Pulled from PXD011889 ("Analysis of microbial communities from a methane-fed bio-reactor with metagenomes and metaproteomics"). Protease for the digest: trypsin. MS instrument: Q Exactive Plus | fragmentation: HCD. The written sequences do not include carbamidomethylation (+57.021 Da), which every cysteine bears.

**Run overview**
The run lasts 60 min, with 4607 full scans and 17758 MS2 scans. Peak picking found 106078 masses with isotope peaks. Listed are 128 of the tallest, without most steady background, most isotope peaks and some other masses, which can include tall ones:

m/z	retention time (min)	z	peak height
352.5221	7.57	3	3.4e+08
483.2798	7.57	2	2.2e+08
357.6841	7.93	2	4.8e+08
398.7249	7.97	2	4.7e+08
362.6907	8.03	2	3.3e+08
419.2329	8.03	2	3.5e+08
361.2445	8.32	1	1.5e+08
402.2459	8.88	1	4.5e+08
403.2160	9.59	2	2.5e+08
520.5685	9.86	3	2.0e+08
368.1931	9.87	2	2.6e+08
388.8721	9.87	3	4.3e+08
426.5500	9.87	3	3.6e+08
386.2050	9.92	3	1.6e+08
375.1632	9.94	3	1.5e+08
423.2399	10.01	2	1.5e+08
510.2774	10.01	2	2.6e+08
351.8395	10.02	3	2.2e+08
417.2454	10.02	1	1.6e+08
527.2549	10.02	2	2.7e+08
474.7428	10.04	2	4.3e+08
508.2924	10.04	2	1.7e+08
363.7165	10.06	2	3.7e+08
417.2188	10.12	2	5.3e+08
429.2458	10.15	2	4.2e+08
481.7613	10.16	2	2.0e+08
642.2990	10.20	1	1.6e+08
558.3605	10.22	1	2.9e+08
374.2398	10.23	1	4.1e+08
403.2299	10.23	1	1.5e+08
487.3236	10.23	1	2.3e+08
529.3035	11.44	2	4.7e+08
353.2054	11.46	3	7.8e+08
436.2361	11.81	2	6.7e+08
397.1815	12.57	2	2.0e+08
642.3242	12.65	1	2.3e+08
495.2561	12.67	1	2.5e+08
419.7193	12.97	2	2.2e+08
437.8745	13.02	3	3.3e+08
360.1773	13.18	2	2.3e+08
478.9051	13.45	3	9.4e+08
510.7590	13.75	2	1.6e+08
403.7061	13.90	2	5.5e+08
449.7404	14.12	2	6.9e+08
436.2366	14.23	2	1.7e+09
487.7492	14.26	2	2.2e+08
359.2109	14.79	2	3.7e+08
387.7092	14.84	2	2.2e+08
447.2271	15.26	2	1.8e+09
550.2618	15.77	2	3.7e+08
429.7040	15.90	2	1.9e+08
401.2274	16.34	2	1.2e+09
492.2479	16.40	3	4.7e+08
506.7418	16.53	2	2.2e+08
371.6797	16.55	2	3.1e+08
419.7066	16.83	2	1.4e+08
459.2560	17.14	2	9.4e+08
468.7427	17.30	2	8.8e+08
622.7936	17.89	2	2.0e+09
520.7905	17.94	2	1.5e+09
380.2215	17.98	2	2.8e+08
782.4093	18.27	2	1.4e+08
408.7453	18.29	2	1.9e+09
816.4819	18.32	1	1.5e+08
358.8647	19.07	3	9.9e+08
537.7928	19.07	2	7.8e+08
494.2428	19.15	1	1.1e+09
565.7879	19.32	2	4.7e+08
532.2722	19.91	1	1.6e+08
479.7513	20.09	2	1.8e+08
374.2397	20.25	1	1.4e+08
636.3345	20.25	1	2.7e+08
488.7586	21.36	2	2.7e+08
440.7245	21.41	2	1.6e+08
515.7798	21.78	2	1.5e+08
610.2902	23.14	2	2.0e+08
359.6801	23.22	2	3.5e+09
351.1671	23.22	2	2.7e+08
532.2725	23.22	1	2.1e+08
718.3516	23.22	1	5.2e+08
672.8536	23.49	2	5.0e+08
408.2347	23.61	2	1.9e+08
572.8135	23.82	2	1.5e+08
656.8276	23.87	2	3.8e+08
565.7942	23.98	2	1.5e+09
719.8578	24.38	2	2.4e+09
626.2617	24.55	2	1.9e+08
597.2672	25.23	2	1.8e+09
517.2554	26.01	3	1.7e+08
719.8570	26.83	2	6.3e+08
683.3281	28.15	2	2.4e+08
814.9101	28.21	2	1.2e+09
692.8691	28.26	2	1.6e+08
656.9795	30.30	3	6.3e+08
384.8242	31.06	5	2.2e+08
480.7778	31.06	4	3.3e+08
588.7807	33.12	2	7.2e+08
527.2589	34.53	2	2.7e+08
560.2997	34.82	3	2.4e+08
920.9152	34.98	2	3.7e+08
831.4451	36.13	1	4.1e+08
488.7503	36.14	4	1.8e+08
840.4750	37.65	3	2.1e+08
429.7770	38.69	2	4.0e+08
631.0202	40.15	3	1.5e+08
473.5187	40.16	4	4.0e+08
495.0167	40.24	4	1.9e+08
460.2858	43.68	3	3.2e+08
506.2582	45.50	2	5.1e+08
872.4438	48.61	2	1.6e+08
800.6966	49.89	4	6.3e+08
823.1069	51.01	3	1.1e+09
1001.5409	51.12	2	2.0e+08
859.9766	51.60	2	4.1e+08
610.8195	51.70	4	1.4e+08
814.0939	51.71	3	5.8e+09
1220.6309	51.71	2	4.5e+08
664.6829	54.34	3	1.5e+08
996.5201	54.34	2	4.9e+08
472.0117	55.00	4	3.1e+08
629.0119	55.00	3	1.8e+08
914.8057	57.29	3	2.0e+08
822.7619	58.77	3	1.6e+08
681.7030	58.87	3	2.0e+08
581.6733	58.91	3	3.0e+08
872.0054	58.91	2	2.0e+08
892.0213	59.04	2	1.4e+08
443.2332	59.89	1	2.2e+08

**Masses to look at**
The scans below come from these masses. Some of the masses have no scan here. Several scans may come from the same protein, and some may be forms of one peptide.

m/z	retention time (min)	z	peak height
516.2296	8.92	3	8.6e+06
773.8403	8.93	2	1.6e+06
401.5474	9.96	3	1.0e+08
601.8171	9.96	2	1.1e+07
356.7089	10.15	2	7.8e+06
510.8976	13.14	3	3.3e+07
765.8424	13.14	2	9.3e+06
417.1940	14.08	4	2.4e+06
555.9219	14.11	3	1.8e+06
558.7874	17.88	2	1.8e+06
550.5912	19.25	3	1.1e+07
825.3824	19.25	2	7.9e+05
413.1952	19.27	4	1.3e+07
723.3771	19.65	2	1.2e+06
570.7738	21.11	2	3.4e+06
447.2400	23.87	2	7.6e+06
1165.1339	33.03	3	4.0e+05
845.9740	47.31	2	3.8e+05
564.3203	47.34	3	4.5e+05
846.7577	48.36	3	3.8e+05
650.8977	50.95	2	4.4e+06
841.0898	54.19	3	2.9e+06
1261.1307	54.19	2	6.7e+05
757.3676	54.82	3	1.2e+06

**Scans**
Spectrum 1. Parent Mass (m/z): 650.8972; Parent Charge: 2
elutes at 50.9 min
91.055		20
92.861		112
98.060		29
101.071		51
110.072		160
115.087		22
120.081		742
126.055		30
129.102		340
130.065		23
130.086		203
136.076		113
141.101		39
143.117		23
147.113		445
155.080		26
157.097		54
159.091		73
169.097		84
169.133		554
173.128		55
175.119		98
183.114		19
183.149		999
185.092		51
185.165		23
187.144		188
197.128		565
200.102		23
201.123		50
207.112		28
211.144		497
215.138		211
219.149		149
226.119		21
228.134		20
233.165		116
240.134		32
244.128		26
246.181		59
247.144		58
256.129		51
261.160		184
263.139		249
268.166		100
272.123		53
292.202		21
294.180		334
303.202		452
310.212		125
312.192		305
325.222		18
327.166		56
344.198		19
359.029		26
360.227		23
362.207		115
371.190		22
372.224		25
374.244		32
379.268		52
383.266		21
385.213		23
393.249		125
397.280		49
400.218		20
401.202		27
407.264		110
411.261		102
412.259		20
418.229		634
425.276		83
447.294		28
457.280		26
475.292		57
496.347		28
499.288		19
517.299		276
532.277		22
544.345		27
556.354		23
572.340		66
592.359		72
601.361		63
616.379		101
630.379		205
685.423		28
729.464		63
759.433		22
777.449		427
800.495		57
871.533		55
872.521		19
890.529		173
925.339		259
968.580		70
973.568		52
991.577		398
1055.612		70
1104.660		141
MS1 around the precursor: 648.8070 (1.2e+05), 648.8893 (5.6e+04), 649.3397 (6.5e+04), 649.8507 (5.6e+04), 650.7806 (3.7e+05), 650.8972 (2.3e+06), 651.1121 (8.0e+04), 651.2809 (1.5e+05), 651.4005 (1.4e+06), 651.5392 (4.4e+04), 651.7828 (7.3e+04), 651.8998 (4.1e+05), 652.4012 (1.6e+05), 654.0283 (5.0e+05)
Marked peaks: 183.149 [int. PL-CO], 120.081 [imm. F], 418.229 [y4], 197.128 [b2], 169.133 [a2], 211.144 [int. PL], 303.202 [y3], 147.113 [y1], 777.449 [y7], 991.577 [y9], 129.102 [y1-H2O], 294.180 [int. PLT-H2O], 312.192 [int. PLT], 517.299 [y5], 215.138 [int. LT], 630.379 [y6], 130.086 [y1-NH3], 187.144 [int. LT-CO], 261.160 [int. IF], 890.529 [y8], 1104.660 [y10], 393.249 [b4-H2O], 310.212 [b3], 233.165 [int. IF-CO], 362.207 [int. TIF], 411.261 [b4], 425.276 [int. PLTI], 592.359 [y11-H2O 2+], 1055.612 [b10], 572.340 [int. PLTIF], 601.361 [y11 2+], 246.181 [y2], 475.292 [int. LTIF], 157.097 [int. GV], 272.123 [int. VN[+0.9840]G], 973.568 [y9-H2O], 374.244 [int. IFL], 685.423 [int. PLTIFL], 401.202 [y4-NH3], 360.227 [int. FLV], 371.190 [int. VN[+0.9840]GV], 383.266 [a4], 292.202 [b3-H2O], 400.218 [y4-H2O], 344.198 [int. TIF-H2O]
Possible sequences:
  VPLTIFLVN[+0.9840]GVK [secure]

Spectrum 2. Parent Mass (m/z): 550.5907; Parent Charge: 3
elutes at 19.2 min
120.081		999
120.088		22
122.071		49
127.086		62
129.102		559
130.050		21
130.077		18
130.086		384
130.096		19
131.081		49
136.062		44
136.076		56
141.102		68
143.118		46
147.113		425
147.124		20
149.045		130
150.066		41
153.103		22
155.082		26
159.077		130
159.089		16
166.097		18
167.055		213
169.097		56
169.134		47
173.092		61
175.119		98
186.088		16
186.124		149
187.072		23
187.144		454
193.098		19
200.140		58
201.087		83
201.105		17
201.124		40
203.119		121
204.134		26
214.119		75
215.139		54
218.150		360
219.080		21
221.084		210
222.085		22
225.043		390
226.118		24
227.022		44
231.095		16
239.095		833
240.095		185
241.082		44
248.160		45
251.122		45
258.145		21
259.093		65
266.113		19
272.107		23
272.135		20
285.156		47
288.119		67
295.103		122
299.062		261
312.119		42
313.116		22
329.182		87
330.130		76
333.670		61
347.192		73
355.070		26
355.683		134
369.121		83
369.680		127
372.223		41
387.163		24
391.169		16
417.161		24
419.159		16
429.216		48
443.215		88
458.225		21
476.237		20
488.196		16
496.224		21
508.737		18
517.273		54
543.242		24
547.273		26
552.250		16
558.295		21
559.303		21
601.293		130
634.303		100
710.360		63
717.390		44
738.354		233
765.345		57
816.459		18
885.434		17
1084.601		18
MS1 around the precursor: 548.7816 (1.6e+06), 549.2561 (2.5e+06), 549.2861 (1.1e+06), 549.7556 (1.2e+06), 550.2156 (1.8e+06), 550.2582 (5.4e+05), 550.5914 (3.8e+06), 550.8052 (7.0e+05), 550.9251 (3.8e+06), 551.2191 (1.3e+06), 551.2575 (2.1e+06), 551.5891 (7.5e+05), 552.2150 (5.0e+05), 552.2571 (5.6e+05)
Marked peaks: 120.081 [imm. F], 129.102 [y1-H2O], 187.144 [a2], 147.113 [y1], 130.086 [y1-NH3], 218.150 [y2], 738.354 [b6], 601.293 [b5], 369.680 [b6 2+], 634.303 [y6], 443.215 [b7 2+], 329.182 [y3-H2O], 330.130 [int. AEE], 347.192 [y3], 288.119 [int. SAE], 710.360 [a6], 200.140 [y2-H2O], 765.345 [y7], 215.139 [b2], 312.119 [int. AEE-H2O], 201.124 [y2-NH3], 547.273 [y5], 417.161 [int. SAEE], 387.163 [int. DRD], 543.242 [b9-H2O 2+], 458.225 [y4-H2O], 476.237 [y4], 508.737 [b8 2+], 419.159 [int. MSAE], 552.250 [b9 2+]
Possible sequences:
  TLDRDHFMSAEEAK [secure]

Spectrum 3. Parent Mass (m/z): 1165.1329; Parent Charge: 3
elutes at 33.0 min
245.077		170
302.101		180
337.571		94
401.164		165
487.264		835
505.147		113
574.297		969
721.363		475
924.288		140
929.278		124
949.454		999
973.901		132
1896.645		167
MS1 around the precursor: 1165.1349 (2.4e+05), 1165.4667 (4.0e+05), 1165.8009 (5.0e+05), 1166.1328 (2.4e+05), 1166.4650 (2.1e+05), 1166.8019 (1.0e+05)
Marked peaks: 949.454 [y8], 574.297 [y5], 487.264 [y4], 721.363 [y6], 302.101 [int. GDE], 245.077 [int. DE], 401.164 [b4]
Possible sequences:
  VGDEVIIHCNQDDGDDEECN[+0.9840]GGDPMFSPSQR [uncertain]
  VGDEVIIHCN[+0.9840]QDDGDDEECNGGDPMFSPSQR [outside chance]

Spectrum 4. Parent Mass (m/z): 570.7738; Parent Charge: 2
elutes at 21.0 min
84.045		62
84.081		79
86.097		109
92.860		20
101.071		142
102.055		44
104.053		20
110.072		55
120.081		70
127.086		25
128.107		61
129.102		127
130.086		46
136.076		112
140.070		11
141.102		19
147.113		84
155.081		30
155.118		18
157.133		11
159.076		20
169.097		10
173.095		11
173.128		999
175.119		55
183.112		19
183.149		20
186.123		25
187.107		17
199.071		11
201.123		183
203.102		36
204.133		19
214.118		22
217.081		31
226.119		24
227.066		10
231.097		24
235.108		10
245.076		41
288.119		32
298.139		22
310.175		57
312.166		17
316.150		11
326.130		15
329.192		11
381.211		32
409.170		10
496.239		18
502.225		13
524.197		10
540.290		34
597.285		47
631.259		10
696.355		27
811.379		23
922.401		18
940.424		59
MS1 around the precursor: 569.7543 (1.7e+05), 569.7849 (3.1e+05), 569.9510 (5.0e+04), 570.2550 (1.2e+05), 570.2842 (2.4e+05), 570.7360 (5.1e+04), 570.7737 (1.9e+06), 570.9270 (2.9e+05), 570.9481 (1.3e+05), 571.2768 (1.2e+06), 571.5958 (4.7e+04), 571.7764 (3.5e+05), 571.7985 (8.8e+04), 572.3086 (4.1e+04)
Marked peaks: 173.128 [a2], 201.123 [b2], 129.102 [y1-H2O], 136.076 [imm. Y], 147.113 [y1], 84.081 [imm. K-NH3], 84.045 [imm. E-H2O], 940.424 [y8], 310.175 [y2], 597.285 [y5], 130.086 [y1-NH3], 102.055 [imm. E], 245.076 [int. ED], 381.211 [y3], 288.119 [int. TDA], 217.081 [int. TD], 696.355 [y6], 811.379 [y7], 298.139 [int. DVT-H2O], 183.112 [b2-H2O], 496.239 [y4], 316.150 [int. DVT], 199.071 [int. TD-H2O], 235.108 [int. AY], 227.066 [int. ED-H2O]
Possible sequences:
  TVEDVTDAYK [secure]

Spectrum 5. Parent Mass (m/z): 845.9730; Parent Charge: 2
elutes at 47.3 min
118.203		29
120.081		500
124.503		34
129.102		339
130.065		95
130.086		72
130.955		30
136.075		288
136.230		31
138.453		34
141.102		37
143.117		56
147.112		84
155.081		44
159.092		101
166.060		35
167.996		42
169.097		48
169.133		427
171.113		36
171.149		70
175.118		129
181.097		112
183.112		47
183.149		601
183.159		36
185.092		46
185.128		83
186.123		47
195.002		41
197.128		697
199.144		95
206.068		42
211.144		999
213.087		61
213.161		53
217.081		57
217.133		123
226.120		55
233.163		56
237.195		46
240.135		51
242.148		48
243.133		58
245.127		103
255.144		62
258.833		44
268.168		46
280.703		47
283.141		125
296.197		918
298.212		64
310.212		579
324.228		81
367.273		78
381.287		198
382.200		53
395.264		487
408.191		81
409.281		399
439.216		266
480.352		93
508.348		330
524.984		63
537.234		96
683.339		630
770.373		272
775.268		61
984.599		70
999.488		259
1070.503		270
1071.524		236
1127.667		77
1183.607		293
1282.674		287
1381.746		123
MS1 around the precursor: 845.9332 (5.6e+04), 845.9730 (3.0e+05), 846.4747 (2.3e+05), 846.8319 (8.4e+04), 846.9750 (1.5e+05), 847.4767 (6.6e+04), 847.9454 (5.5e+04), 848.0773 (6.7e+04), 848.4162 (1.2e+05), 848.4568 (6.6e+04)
Marked peaks: 211.144 [b2], 296.197 [int. PVV], 197.128 [int. PV], 683.339 [y5], 183.149 [a2], 310.212 [b3], 120.081 [imm. F], 395.264 [int. PVVV], 169.133 [int. PV-CO], 409.281 [b4], 129.102 [y1-H2O], 508.348 [b5], 1183.607 [y10], 136.075 [imm. Y], 1282.674 [y11], 770.373 [y6], 1070.503 [y9], 439.216 [y3], 999.488 [y8], 381.287 [a4], 217.133 [int. PF-CO], 1381.746 [y12], 245.127 [int. PF], 537.234 [int. PFYE], 199.144 [int. VV], 480.352 [a5], 147.112 [y1], 185.128 [int. LA], 408.191 [int. PFY], 130.086 [y1-NH3], 171.149 [int. VV-CO], 298.212 [int. VVV], 213.161 [int. VL], 185.092 [int. SP]
Possible sequences:
  LPVVVLATQSPFYEK [secure]

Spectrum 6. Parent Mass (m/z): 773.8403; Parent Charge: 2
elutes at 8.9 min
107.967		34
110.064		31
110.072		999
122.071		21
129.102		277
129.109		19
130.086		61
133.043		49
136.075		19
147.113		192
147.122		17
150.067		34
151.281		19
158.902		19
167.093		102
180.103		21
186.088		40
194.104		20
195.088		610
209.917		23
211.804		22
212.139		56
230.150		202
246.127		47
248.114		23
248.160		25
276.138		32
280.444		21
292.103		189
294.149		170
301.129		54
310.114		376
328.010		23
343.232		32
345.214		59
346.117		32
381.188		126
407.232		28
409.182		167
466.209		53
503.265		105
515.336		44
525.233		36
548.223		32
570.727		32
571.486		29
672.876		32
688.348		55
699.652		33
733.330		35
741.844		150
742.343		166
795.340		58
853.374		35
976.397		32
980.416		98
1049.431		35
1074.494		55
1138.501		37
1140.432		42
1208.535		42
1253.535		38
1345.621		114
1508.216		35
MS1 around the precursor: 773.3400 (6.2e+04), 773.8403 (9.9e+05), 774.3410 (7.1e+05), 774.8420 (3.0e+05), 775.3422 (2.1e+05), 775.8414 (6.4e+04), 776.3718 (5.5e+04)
Marked peaks: 110.072 [imm. H], 195.088 [b2], 310.114 [b3], 129.102 [y1-H2O], 230.150 [y2-CH4SO], 147.113 [y1], 292.103 [b3-H2O], 294.149 [y2], 409.182 [b4], 742.343 [prec-CH4SO 2+ iso1], 741.844 [prec-CH4SO 2+], 381.188 [a4], 1345.621 [y13-CH4SO], 503.265 [y4-CH4SO], 167.093 [a2], 980.416 [b10], 130.086 [y1-NH3], 795.340 [b8], 688.348 [y6-CH4SO], 1074.494 [y10-CH4SO], 466.209 [b5], 133.043 [imm. C(cam)], 1140.432 [b11], 186.088 [int. QG], 1253.535 [b12], 1138.501 [y10], 343.232 [y3-CH4SO], 276.138 [y2-H2O], 570.727 [b11 2+], 346.117 [int. GQC], 407.232 [y3]
Possible sequences:
  HGDVGSNQGQCLM[+15.9949]K [secure]

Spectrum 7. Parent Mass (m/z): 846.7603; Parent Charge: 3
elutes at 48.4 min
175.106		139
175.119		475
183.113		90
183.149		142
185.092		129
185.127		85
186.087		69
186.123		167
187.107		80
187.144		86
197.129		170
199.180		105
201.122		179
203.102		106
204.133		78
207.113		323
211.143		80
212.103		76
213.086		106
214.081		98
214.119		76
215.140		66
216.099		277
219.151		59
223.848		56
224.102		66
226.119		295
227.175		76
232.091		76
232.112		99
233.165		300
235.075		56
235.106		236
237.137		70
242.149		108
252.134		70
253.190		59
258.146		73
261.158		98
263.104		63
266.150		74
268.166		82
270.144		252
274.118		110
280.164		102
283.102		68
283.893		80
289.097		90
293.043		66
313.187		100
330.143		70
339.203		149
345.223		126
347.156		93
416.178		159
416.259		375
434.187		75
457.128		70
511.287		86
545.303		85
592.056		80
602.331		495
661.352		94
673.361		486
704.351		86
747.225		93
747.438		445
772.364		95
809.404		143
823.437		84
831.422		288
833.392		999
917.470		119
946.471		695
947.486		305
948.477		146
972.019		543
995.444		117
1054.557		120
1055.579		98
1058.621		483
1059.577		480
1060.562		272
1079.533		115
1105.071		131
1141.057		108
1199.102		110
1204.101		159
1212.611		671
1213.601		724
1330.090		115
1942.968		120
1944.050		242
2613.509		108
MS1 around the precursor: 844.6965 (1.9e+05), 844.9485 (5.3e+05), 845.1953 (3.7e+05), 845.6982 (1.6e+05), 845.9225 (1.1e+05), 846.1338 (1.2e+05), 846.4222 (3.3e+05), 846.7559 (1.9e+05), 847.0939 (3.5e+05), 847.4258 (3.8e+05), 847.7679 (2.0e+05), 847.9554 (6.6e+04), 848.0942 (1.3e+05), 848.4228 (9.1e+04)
Marked peaks: 833.392 [y8], 946.471 [y9], 602.331 [y6], 673.361 [y7], 175.119 [y1], 416.259 [y4], 270.144 [b3-H2O], 345.223 [y3], 242.149 [int. AGL], 289.097 [int. CAG], 545.303 [y5], 187.107 [b2], 258.146 [int. GSL]
Possible sequences:
  VSTLCVGQAASM[+15.9949]GSLLLCAGEAGLR at M+1 [probable]

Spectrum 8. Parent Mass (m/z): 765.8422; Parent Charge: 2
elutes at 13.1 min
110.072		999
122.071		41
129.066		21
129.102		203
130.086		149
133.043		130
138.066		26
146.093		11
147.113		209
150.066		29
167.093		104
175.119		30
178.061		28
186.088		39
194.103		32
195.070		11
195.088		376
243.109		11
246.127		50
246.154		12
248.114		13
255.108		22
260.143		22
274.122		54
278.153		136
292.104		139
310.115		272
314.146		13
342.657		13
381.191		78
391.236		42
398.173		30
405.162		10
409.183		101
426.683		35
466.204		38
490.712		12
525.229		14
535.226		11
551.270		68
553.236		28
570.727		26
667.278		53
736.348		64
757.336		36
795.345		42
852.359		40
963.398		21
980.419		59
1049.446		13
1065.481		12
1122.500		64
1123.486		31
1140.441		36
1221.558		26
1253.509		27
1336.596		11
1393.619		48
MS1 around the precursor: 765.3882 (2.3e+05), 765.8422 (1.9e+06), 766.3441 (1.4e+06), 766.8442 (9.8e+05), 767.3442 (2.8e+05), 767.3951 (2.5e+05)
Against scan 6, the neutral mass is about 16.00 Da lighter. The peaks in common include that scan's b3, b4, b5, b8, b10, b11, b11 2+ and y1. Shifted by that mass: scan 6's y2 to 278.153, y3 to 391.236, y10 to 1122.500.
Marked peaks: 110.072 [imm. H], 195.088 [b2], 310.115 [b3], 147.113 [y1], 129.102 [y1-H2O], 130.086 [y1-NH3], 292.104 [b3-H2O], 278.153 [y2], 133.043 [imm. C(cam)], 167.093 [a2], 409.183 [b4], 381.191 [a4], 551.270 [y4], 736.348 [y6], 1122.500 [y10], 980.419 [b10], 274.122 [int. CL], 667.278 [b7], 246.127 [int. CL-CO], 1393.619 [y13], 795.345 [b8], 391.236 [y3], 852.359 [b9], 186.088 [int. QG], 466.204 [b5], 757.336 [prec-NH3 2+], 1140.441 [b11], 426.683 [b9 2+], 398.173 [b8 2+], 553.236 [b6], 570.727 [b11 2+], 260.143 [y2-H2O], 963.398 [b10-NH3], 314.146 [int. QGQ], 1065.481 [y9], 490.712 [b10 2+], 1336.596 [y12], 243.109 [int. NQ], 535.226 [b6-H2O], 405.162 [int. CLM]
Possible sequences:
  HGDVGSNQGQCLMK [secure]

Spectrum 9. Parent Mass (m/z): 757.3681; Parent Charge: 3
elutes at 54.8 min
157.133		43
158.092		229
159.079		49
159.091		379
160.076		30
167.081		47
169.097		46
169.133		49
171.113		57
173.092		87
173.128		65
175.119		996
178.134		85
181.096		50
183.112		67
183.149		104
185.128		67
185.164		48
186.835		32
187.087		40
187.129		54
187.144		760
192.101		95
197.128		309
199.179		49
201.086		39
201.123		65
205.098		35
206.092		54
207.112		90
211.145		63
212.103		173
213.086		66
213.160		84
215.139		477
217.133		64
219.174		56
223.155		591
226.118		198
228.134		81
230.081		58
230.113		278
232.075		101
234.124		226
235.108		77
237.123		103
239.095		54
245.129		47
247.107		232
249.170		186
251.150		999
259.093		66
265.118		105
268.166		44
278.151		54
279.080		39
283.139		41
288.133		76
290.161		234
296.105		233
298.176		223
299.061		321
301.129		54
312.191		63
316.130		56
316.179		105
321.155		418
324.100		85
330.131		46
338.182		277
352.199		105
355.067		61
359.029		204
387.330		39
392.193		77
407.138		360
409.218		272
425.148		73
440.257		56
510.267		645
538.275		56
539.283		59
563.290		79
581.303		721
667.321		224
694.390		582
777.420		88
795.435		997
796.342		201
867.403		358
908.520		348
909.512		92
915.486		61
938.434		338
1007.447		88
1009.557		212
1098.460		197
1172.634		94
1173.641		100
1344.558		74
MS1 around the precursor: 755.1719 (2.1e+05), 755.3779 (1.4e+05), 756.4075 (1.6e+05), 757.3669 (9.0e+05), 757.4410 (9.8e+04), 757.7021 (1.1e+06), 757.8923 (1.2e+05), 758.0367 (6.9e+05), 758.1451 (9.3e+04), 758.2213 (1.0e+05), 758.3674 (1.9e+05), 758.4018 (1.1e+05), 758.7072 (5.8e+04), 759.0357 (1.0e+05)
Marked peaks: 251.150 [b2], 795.435 [y7], 175.119 [y1], 187.144 [int. LT-CO], 581.303 [y5], 510.267 [y4], 223.155 [a2], 694.390 [y6], 215.139 [int. LT], 321.155 [y2-NH3], 159.091 [imm. W], 407.138 [int. CYT-H2O], 867.403 [b7], 908.520 [y8], 938.434 [b8], 197.128 [int. LT-H2O], 338.182 [y2], 409.218 [y3], 296.105 [int. CY-CO], 247.107 [int. YT-H2O], 158.092 [y1-NH3], 667.321 [b5], 1009.557 [y9], 1098.460 [b9], 352.199 [b3], 265.118 [int. YT], 237.123 [int. YT-CO], 232.075 [int. AC], 1173.641 [y10 iso1], 1172.634 [y10], 207.112 [int. AY-CO], 777.420 [y7-H2O], 173.092 [int. AT], 324.100 [int. CY], 563.290 [y5-H2O], 392.193 [y3-NH3], 235.108 [int. AY], 288.133 [int. TW], 1344.558 [b11-H2O], 425.148 [int. CYT], 185.128 [int. LA], 259.093 [int. EE], 316.130 [int. WE], 538.275 [b4], 330.131 [int. EEA], 157.133 [int. LA-CO], 201.086 [int. EA]
Possible sequences:
  HLTWEEAACYTLTLATAYR [secure]

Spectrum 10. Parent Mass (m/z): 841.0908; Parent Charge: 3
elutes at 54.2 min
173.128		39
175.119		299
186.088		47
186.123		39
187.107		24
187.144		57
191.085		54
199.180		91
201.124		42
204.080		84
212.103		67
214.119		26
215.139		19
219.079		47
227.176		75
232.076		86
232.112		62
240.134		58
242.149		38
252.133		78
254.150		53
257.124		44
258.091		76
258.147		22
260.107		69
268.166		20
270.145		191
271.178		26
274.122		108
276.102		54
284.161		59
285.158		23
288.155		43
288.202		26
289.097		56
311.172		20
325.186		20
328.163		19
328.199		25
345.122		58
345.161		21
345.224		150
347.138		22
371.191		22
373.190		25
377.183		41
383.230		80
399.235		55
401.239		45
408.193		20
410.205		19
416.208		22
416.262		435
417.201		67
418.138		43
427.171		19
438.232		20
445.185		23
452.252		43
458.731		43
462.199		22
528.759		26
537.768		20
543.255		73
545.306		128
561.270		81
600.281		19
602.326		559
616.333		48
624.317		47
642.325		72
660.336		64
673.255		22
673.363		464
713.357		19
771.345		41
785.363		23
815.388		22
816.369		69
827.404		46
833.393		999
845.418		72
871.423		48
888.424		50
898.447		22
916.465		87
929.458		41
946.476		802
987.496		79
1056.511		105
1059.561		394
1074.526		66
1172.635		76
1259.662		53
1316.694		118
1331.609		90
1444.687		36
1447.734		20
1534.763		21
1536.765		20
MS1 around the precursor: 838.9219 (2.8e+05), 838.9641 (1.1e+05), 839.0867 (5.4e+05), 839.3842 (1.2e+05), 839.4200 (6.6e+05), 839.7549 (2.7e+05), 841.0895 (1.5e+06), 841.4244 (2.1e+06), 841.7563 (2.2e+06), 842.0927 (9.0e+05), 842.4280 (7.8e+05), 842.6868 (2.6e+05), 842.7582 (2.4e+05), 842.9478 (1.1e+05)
Marked peaks: 833.393 [y8], 946.476 [y9], 602.326 [y6], 673.363 [y7], 416.262 [y4], 1059.561 [y10], 175.119 [y1], 270.145 [b3-H2O], 345.224 [y3], 545.306 [y5], 1316.694 [y13], 274.122 [int. LC], 1056.511 [b11-H2O], 199.180 [int. LL-CO], 1331.609 [b14-H2O], 232.076 [int. CA], 204.080 [int. CA-CO], 561.270 [b5], 383.230 [b4-H2O], 987.496 [b10], 258.091 [int. SMG-H2O], 1172.635 [y11], 227.176 [int. LL], 543.255 [b5-H2O], 845.418 [b8], 642.325 [b6-H2O], 260.107 [int. CV], 816.369 [y8-NH3], 417.201 [y8 2+], 1074.526 [b11], 660.336 [b6], 232.112 [int. CV-CO], 240.134 [int. GSL-H2O], 187.144 [int. TL-CO], 289.097 [int. CAG], 399.235 [y4-NH3], 276.102 [int. SMG], 191.085 [int. SM-CO], 219.079 [int. SM], 186.088 [int. GQ], 827.404 [b8-H2O], 401.239 [b4], 257.124 [int. GQA], 418.138 [int. CAGE], 288.155 [b3], 201.124 [int. SL], 929.458 [y9-NH3], 173.128 [int. SL-CO], 242.149 [int. AGL], 1444.687 [b15-H2O], 288.202 [y2], 271.178 [y2-NH3], 373.190 [int. LCV], 328.199 [y3-NH3], 187.107 [b2], 445.185 [int. CVGQ], 285.158 [int. VGQ], 371.191 [int. EAGL], 258.147 [int. GSL], 462.199 [int. STLC], 898.447 [b9-H2O], 815.388 [y8-H2O], 347.138 [int. ASMG], 345.161 [int. LCA], 1534.763 [y15], 1447.734 [y14], 408.193 [y8-H2O 2+], 328.163 [int. GQAA], 215.139 [int. TL]
Possible sequences:
  VSTLCVGQAASMGSLLLCAGEAGLR [secure]

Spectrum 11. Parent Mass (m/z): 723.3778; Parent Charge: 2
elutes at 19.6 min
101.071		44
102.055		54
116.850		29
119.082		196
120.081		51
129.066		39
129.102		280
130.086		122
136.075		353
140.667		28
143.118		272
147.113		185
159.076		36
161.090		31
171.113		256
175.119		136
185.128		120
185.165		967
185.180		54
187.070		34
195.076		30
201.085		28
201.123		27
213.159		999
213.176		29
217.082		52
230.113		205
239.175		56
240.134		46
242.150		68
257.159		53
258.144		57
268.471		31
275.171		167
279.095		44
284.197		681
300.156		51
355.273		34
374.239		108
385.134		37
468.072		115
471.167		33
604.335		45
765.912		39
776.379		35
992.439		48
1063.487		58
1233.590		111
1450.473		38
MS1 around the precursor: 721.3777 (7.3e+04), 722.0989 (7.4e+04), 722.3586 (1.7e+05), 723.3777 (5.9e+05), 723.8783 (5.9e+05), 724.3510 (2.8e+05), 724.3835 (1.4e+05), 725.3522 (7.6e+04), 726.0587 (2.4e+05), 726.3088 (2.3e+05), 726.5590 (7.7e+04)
Marked peaks: 213.159 [b2], 185.165 [a2], 284.197 [b3], 129.102 [y1-H2O], 143.118 [int. AV-CO], 171.113 [int. AV], 147.113 [y1], 275.171 [y2], 130.086 [y1-NH3], 185.128 [int. IA], 1233.590 [y12], 374.239 [y3], 242.150 [int. AVA], 1063.487 [y10], 258.144 [y2-NH3], 102.055 [imm. E], 257.159 [y2-H2O], 217.082 [int. SE], 604.335 [y5], 101.071 [imm. Q], 159.076 [int. AS], 776.379 [y7], 187.070 [int. EG]
Possible sequences:
  VIAVASEGDTEVQK [secure]

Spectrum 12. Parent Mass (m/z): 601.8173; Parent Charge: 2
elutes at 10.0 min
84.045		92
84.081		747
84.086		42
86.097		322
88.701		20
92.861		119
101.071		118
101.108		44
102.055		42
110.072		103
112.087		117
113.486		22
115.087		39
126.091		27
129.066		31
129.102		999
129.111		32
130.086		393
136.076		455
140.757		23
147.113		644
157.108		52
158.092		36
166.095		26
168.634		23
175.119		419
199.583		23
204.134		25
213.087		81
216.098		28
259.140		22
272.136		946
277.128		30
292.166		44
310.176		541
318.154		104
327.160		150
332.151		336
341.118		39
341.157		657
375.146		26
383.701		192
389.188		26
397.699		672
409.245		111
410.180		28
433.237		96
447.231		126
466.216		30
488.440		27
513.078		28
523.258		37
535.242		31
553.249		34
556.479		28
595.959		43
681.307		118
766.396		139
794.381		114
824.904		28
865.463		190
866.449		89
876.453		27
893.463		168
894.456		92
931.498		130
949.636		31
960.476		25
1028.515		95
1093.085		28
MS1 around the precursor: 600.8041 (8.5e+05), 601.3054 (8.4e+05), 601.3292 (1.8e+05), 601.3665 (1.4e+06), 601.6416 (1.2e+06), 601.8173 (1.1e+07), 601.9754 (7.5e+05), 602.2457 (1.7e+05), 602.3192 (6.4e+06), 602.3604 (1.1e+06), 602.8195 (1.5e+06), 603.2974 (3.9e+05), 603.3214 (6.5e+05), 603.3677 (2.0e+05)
Marked peaks: 129.102 [y1-H2O], 272.136 [b2], 84.081 [imm. K-NH3], 397.699 [b7 2+], 341.157 [b6 2+], 147.113 [y1], 310.176 [y2], 136.076 [imm. Y], 130.086 [y1-NH3], 332.151 [b6-H2O 2+], 86.097 [imm. L/I], 865.463 [a8], 893.463 [b8], 931.498 [y8], 447.231 [b8 2+], 681.307 [b6], 101.071 [imm. Q], 112.087 [imm. R-NH3], 409.245 [y3], 110.072 [imm. H], 1028.515 [y9-H2O], 84.045 [imm. Q-NH3], 292.166 [y2-H2O], 101.108 [imm. K], 553.249 [b5], 129.111 [a1], 535.242 [b5-H2O], 277.128 [b5 2+], 466.216 [b4], 216.098 [int. SQ], 410.180 [int. GHSQ], 389.188 [b7-NH3 2+]
Possible sequences:
  RDGHSQLVYK [secure]

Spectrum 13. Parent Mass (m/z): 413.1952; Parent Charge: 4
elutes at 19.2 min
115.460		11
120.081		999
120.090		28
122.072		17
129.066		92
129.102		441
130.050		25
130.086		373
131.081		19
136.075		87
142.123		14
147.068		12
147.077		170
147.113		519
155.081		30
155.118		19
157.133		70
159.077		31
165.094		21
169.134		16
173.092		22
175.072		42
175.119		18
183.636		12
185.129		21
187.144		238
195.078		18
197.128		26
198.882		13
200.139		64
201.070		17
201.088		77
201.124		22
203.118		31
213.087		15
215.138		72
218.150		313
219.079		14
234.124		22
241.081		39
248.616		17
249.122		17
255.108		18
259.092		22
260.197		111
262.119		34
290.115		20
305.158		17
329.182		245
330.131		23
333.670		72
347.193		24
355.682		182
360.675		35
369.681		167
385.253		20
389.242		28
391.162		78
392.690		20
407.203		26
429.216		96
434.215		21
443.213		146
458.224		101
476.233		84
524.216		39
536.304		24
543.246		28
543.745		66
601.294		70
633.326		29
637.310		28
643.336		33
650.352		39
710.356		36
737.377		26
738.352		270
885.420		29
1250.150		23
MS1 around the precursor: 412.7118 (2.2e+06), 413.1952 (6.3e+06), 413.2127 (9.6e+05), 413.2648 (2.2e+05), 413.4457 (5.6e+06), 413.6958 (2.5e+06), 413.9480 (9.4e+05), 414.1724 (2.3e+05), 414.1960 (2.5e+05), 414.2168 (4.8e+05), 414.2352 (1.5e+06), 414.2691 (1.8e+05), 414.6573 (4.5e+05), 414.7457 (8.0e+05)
The same neutral mass as scan 2, in a different charge state and at about the same time. Recurring here: that scan's b5, b6, b6 2+, b7 2+, y1, y2, y3 and y4.
Marked peaks: 120.081 [imm. F], 147.113 [y1], 129.102 [y1-H2O], 130.086 [y1-NH3], 218.150 [y2], 738.352 [b6], 329.182 [y3-H2O], 187.144 [a2], 369.681 [b6 2+], 443.213 [b7 2+], 458.224 [y4-H2O], 476.233 [y4], 201.088 [int. AE], 215.138 [b2], 601.294 [b5], 200.139 [y2-H2O], 241.081 [int. EE-H2O], 524.216 [int. DRDH], 710.356 [a6], 360.675 [b6-H2O 2+], 159.077 [int. SA], 885.420 [b7], 543.246 [b9-H2O 2+], 197.128 [b2-H2O], 347.193 [y3], 330.131 [int. AEE], 201.124 [y2-NH3], 259.092 [int. EE], 173.092 [int. AE-CO], 165.094 [y3-H2O 2+], 290.115 [int. MSA], 131.081 [int. SA-CO], 201.070 [int. MS-H2O], 219.079 [int. MS]
Possible sequences:
  TLDRDHFMSAEEAK [secure]

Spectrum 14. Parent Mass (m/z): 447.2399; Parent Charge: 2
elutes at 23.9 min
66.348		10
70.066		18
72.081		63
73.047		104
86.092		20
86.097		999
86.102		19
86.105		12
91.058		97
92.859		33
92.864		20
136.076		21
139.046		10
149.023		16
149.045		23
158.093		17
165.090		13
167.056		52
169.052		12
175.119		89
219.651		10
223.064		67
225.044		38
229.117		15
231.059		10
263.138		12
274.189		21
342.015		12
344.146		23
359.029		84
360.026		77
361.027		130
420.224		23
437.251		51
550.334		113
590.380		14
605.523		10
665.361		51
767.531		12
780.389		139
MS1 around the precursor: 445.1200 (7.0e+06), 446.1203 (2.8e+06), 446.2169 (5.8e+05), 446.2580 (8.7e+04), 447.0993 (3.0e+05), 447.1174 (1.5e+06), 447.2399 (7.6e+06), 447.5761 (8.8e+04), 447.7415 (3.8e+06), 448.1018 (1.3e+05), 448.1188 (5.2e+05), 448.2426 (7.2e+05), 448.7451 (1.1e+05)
Marked peaks: 86.097 [imm. L/I], 780.389 [y6], 550.334 [y4], 175.119 [y1], 72.081 [imm. V], 437.251 [y3], 665.361 [y5], 344.146 [b3], 420.224 [y3-NH3], 136.076 [imm. Y], 274.189 [y2], 158.093 [y1-NH3], 229.117 [b2], 263.138 [int. YV], 231.059 [int. N[+0.9840]D]
Possible sequences:
  LN[+0.9840]DIYVR [secure]

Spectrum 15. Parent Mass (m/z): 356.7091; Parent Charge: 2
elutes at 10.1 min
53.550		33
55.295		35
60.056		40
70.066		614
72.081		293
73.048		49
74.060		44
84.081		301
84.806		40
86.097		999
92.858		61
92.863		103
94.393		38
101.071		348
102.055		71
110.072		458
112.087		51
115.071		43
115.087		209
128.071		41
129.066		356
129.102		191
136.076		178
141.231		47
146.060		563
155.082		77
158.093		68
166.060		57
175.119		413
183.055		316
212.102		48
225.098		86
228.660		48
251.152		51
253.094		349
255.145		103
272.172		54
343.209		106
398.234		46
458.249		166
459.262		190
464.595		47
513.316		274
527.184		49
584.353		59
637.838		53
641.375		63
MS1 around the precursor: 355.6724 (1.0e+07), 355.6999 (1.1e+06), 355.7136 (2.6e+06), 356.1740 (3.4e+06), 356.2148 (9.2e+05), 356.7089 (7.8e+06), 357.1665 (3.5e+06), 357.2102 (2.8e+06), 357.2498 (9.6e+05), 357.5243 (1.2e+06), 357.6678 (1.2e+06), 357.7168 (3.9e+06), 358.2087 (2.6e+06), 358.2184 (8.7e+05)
Marked peaks: no ion series assigned
Possible sequences: not identified

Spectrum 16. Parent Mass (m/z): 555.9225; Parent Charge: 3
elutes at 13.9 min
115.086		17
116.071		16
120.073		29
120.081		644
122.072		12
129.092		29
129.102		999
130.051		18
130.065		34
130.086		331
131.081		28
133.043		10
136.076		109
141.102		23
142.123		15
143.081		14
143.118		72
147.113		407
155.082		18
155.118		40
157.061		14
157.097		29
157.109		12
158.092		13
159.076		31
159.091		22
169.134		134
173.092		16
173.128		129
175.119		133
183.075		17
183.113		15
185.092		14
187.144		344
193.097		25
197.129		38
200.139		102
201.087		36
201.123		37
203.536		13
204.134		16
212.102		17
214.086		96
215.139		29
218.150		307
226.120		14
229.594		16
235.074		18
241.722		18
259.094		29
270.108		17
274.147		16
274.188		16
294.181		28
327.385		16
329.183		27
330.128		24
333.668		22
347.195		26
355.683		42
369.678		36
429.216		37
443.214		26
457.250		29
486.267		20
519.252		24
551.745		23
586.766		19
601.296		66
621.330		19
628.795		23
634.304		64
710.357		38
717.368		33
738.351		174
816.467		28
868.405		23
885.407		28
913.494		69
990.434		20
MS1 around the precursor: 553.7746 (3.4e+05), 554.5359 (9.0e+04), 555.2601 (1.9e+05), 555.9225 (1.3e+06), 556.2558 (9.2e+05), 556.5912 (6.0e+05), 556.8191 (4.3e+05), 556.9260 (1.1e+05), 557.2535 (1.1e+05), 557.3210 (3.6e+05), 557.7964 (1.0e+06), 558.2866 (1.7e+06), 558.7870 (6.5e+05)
Relative to scan 13, the neutral mass is about 15.99 Da heavier. Recurring here: scan 13's b2, b5, b6, b6 2+, b7 2+, y1, y2 and y3.
Marked peaks: 129.102 [y1-H2O], 120.081 [imm. F], 147.113 [y1], 187.144 [a2], 130.086 [y1-NH3], 218.150 [y2], 738.351 [b6], 200.139 [y2-H2O], 601.296 [b5], 634.304 [y6], 710.357 [a6], 197.129 [b2-H2O], 201.123 [y2-NH3], 201.087 [int. AE], 369.678 [b6 2+], 159.076 [int. SA], 215.139 [b2], 259.094 [int. EE], 131.081 [int. SA-CO], 329.183 [y3-H2O], 443.214 [b7 2+], 347.195 [y3], 330.128 [int. AEE], 486.267 [b4], 586.766 [b10-H2O 2+], 235.074 [int. M[+15.9949]S], 183.075 [int. AE-H2O], 173.092 [int. AE-CO]
Possible sequences:
  TLDRDHFM[+15.9949]SAEEAK [secure]

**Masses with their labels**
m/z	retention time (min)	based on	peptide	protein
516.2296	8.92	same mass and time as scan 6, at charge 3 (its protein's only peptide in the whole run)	HGDVGSNQGQCLM[+15.9949]K	Uncharacterized protein (A0A9W6GW64) (rests on one peptide)
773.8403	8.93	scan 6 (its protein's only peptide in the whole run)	HGDVGSNQGQCLM[+15.9949]K	Uncharacterized protein (A0A9W6GW64) (rests on one peptide)
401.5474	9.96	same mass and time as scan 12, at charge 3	RDGHSQLVYK	hfq
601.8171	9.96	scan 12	RDGHSQLVYK	hfq
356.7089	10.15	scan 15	unlabelled	-
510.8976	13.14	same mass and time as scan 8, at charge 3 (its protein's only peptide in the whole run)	HGDVGSNQGQCLMK	Uncharacterized protein (A0A9W6GW64) (rests on one peptide)
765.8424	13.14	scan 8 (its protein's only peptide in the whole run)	HGDVGSNQGQCLMK	Uncharacterized protein (A0A9W6GW64) (rests on one peptide)
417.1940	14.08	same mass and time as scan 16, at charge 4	TLDRDHFM[+15.9949]SAEEAK	clpP
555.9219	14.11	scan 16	TLDRDHFM[+15.9949]SAEEAK	clpP
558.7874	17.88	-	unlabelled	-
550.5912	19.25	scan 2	TLDRDHFMSAEEAK	clpP
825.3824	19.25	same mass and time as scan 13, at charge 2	TLDRDHFMSAEEAK	clpP
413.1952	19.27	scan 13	TLDRDHFMSAEEAK	clpP
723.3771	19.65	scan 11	VIAVASEGDTEVQK	glmS
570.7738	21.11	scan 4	TVEDVTDAYK	ccrA
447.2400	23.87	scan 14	LN[+0.9840]DIYVR	clpP
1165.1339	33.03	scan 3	VGDEVIIHCNQDDGDDEECN[+0.9840]GGDPMFSPSQR (only a guess)	ccrA, if the peptide is right
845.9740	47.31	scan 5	LPVVVLATQSPFYEK	glmS
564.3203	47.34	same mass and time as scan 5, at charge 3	LPVVVLATQSPFYEK	glmS
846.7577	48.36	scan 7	VSTLCVGQAASM[+15.9949]GSLLLCAGEAGLR at M+1	clpP
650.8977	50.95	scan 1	VPLTIFLVN[+0.9840]GVK	hfq
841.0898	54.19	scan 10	VSTLCVGQAASMGSLLLCAGEAGLR	clpP
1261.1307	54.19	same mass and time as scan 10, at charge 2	VSTLCVGQAASMGSLLLCAGEAGLR	clpP
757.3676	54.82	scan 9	HLTWEEAACYTLTLATAYR	ccrA

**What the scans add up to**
- Scans 1 and 12: 2 peptides of RNA-binding protein Hfq (hfq, A0A9W6GUX6, Methylocystis echinoides). These scans cover residues 22-33 and 50-59 of its 87 residues.
- Scans 2, 7, 10, 13, 14 and 16: 3 peptides of ATP-dependent Clp protease proteolytic subunit (clpP, A0A9W6GSI5, Methylocystis echinoides). These scans cover residues 97-121, 159-165 and 177-190 of its 211 residues.
- Scans 4 and 9: 2 peptides of Crotonyl-CoA carboxylase/reductase (ccrA, A0ABX6EJE4, Methylocystis rosea). These scans cover residues 168-186 and 406-415 of its 417 residues. Scan 3 may belong here too.
- Scans 5 and 11: 2 peptides of Glutamine--fructose-6-phosphate aminotransferase [isomerizing] (glmS, A0A511R3T5, Meiothermus hypogaeus). These scans cover residues 510-524 and 539-552 of its 604 residues.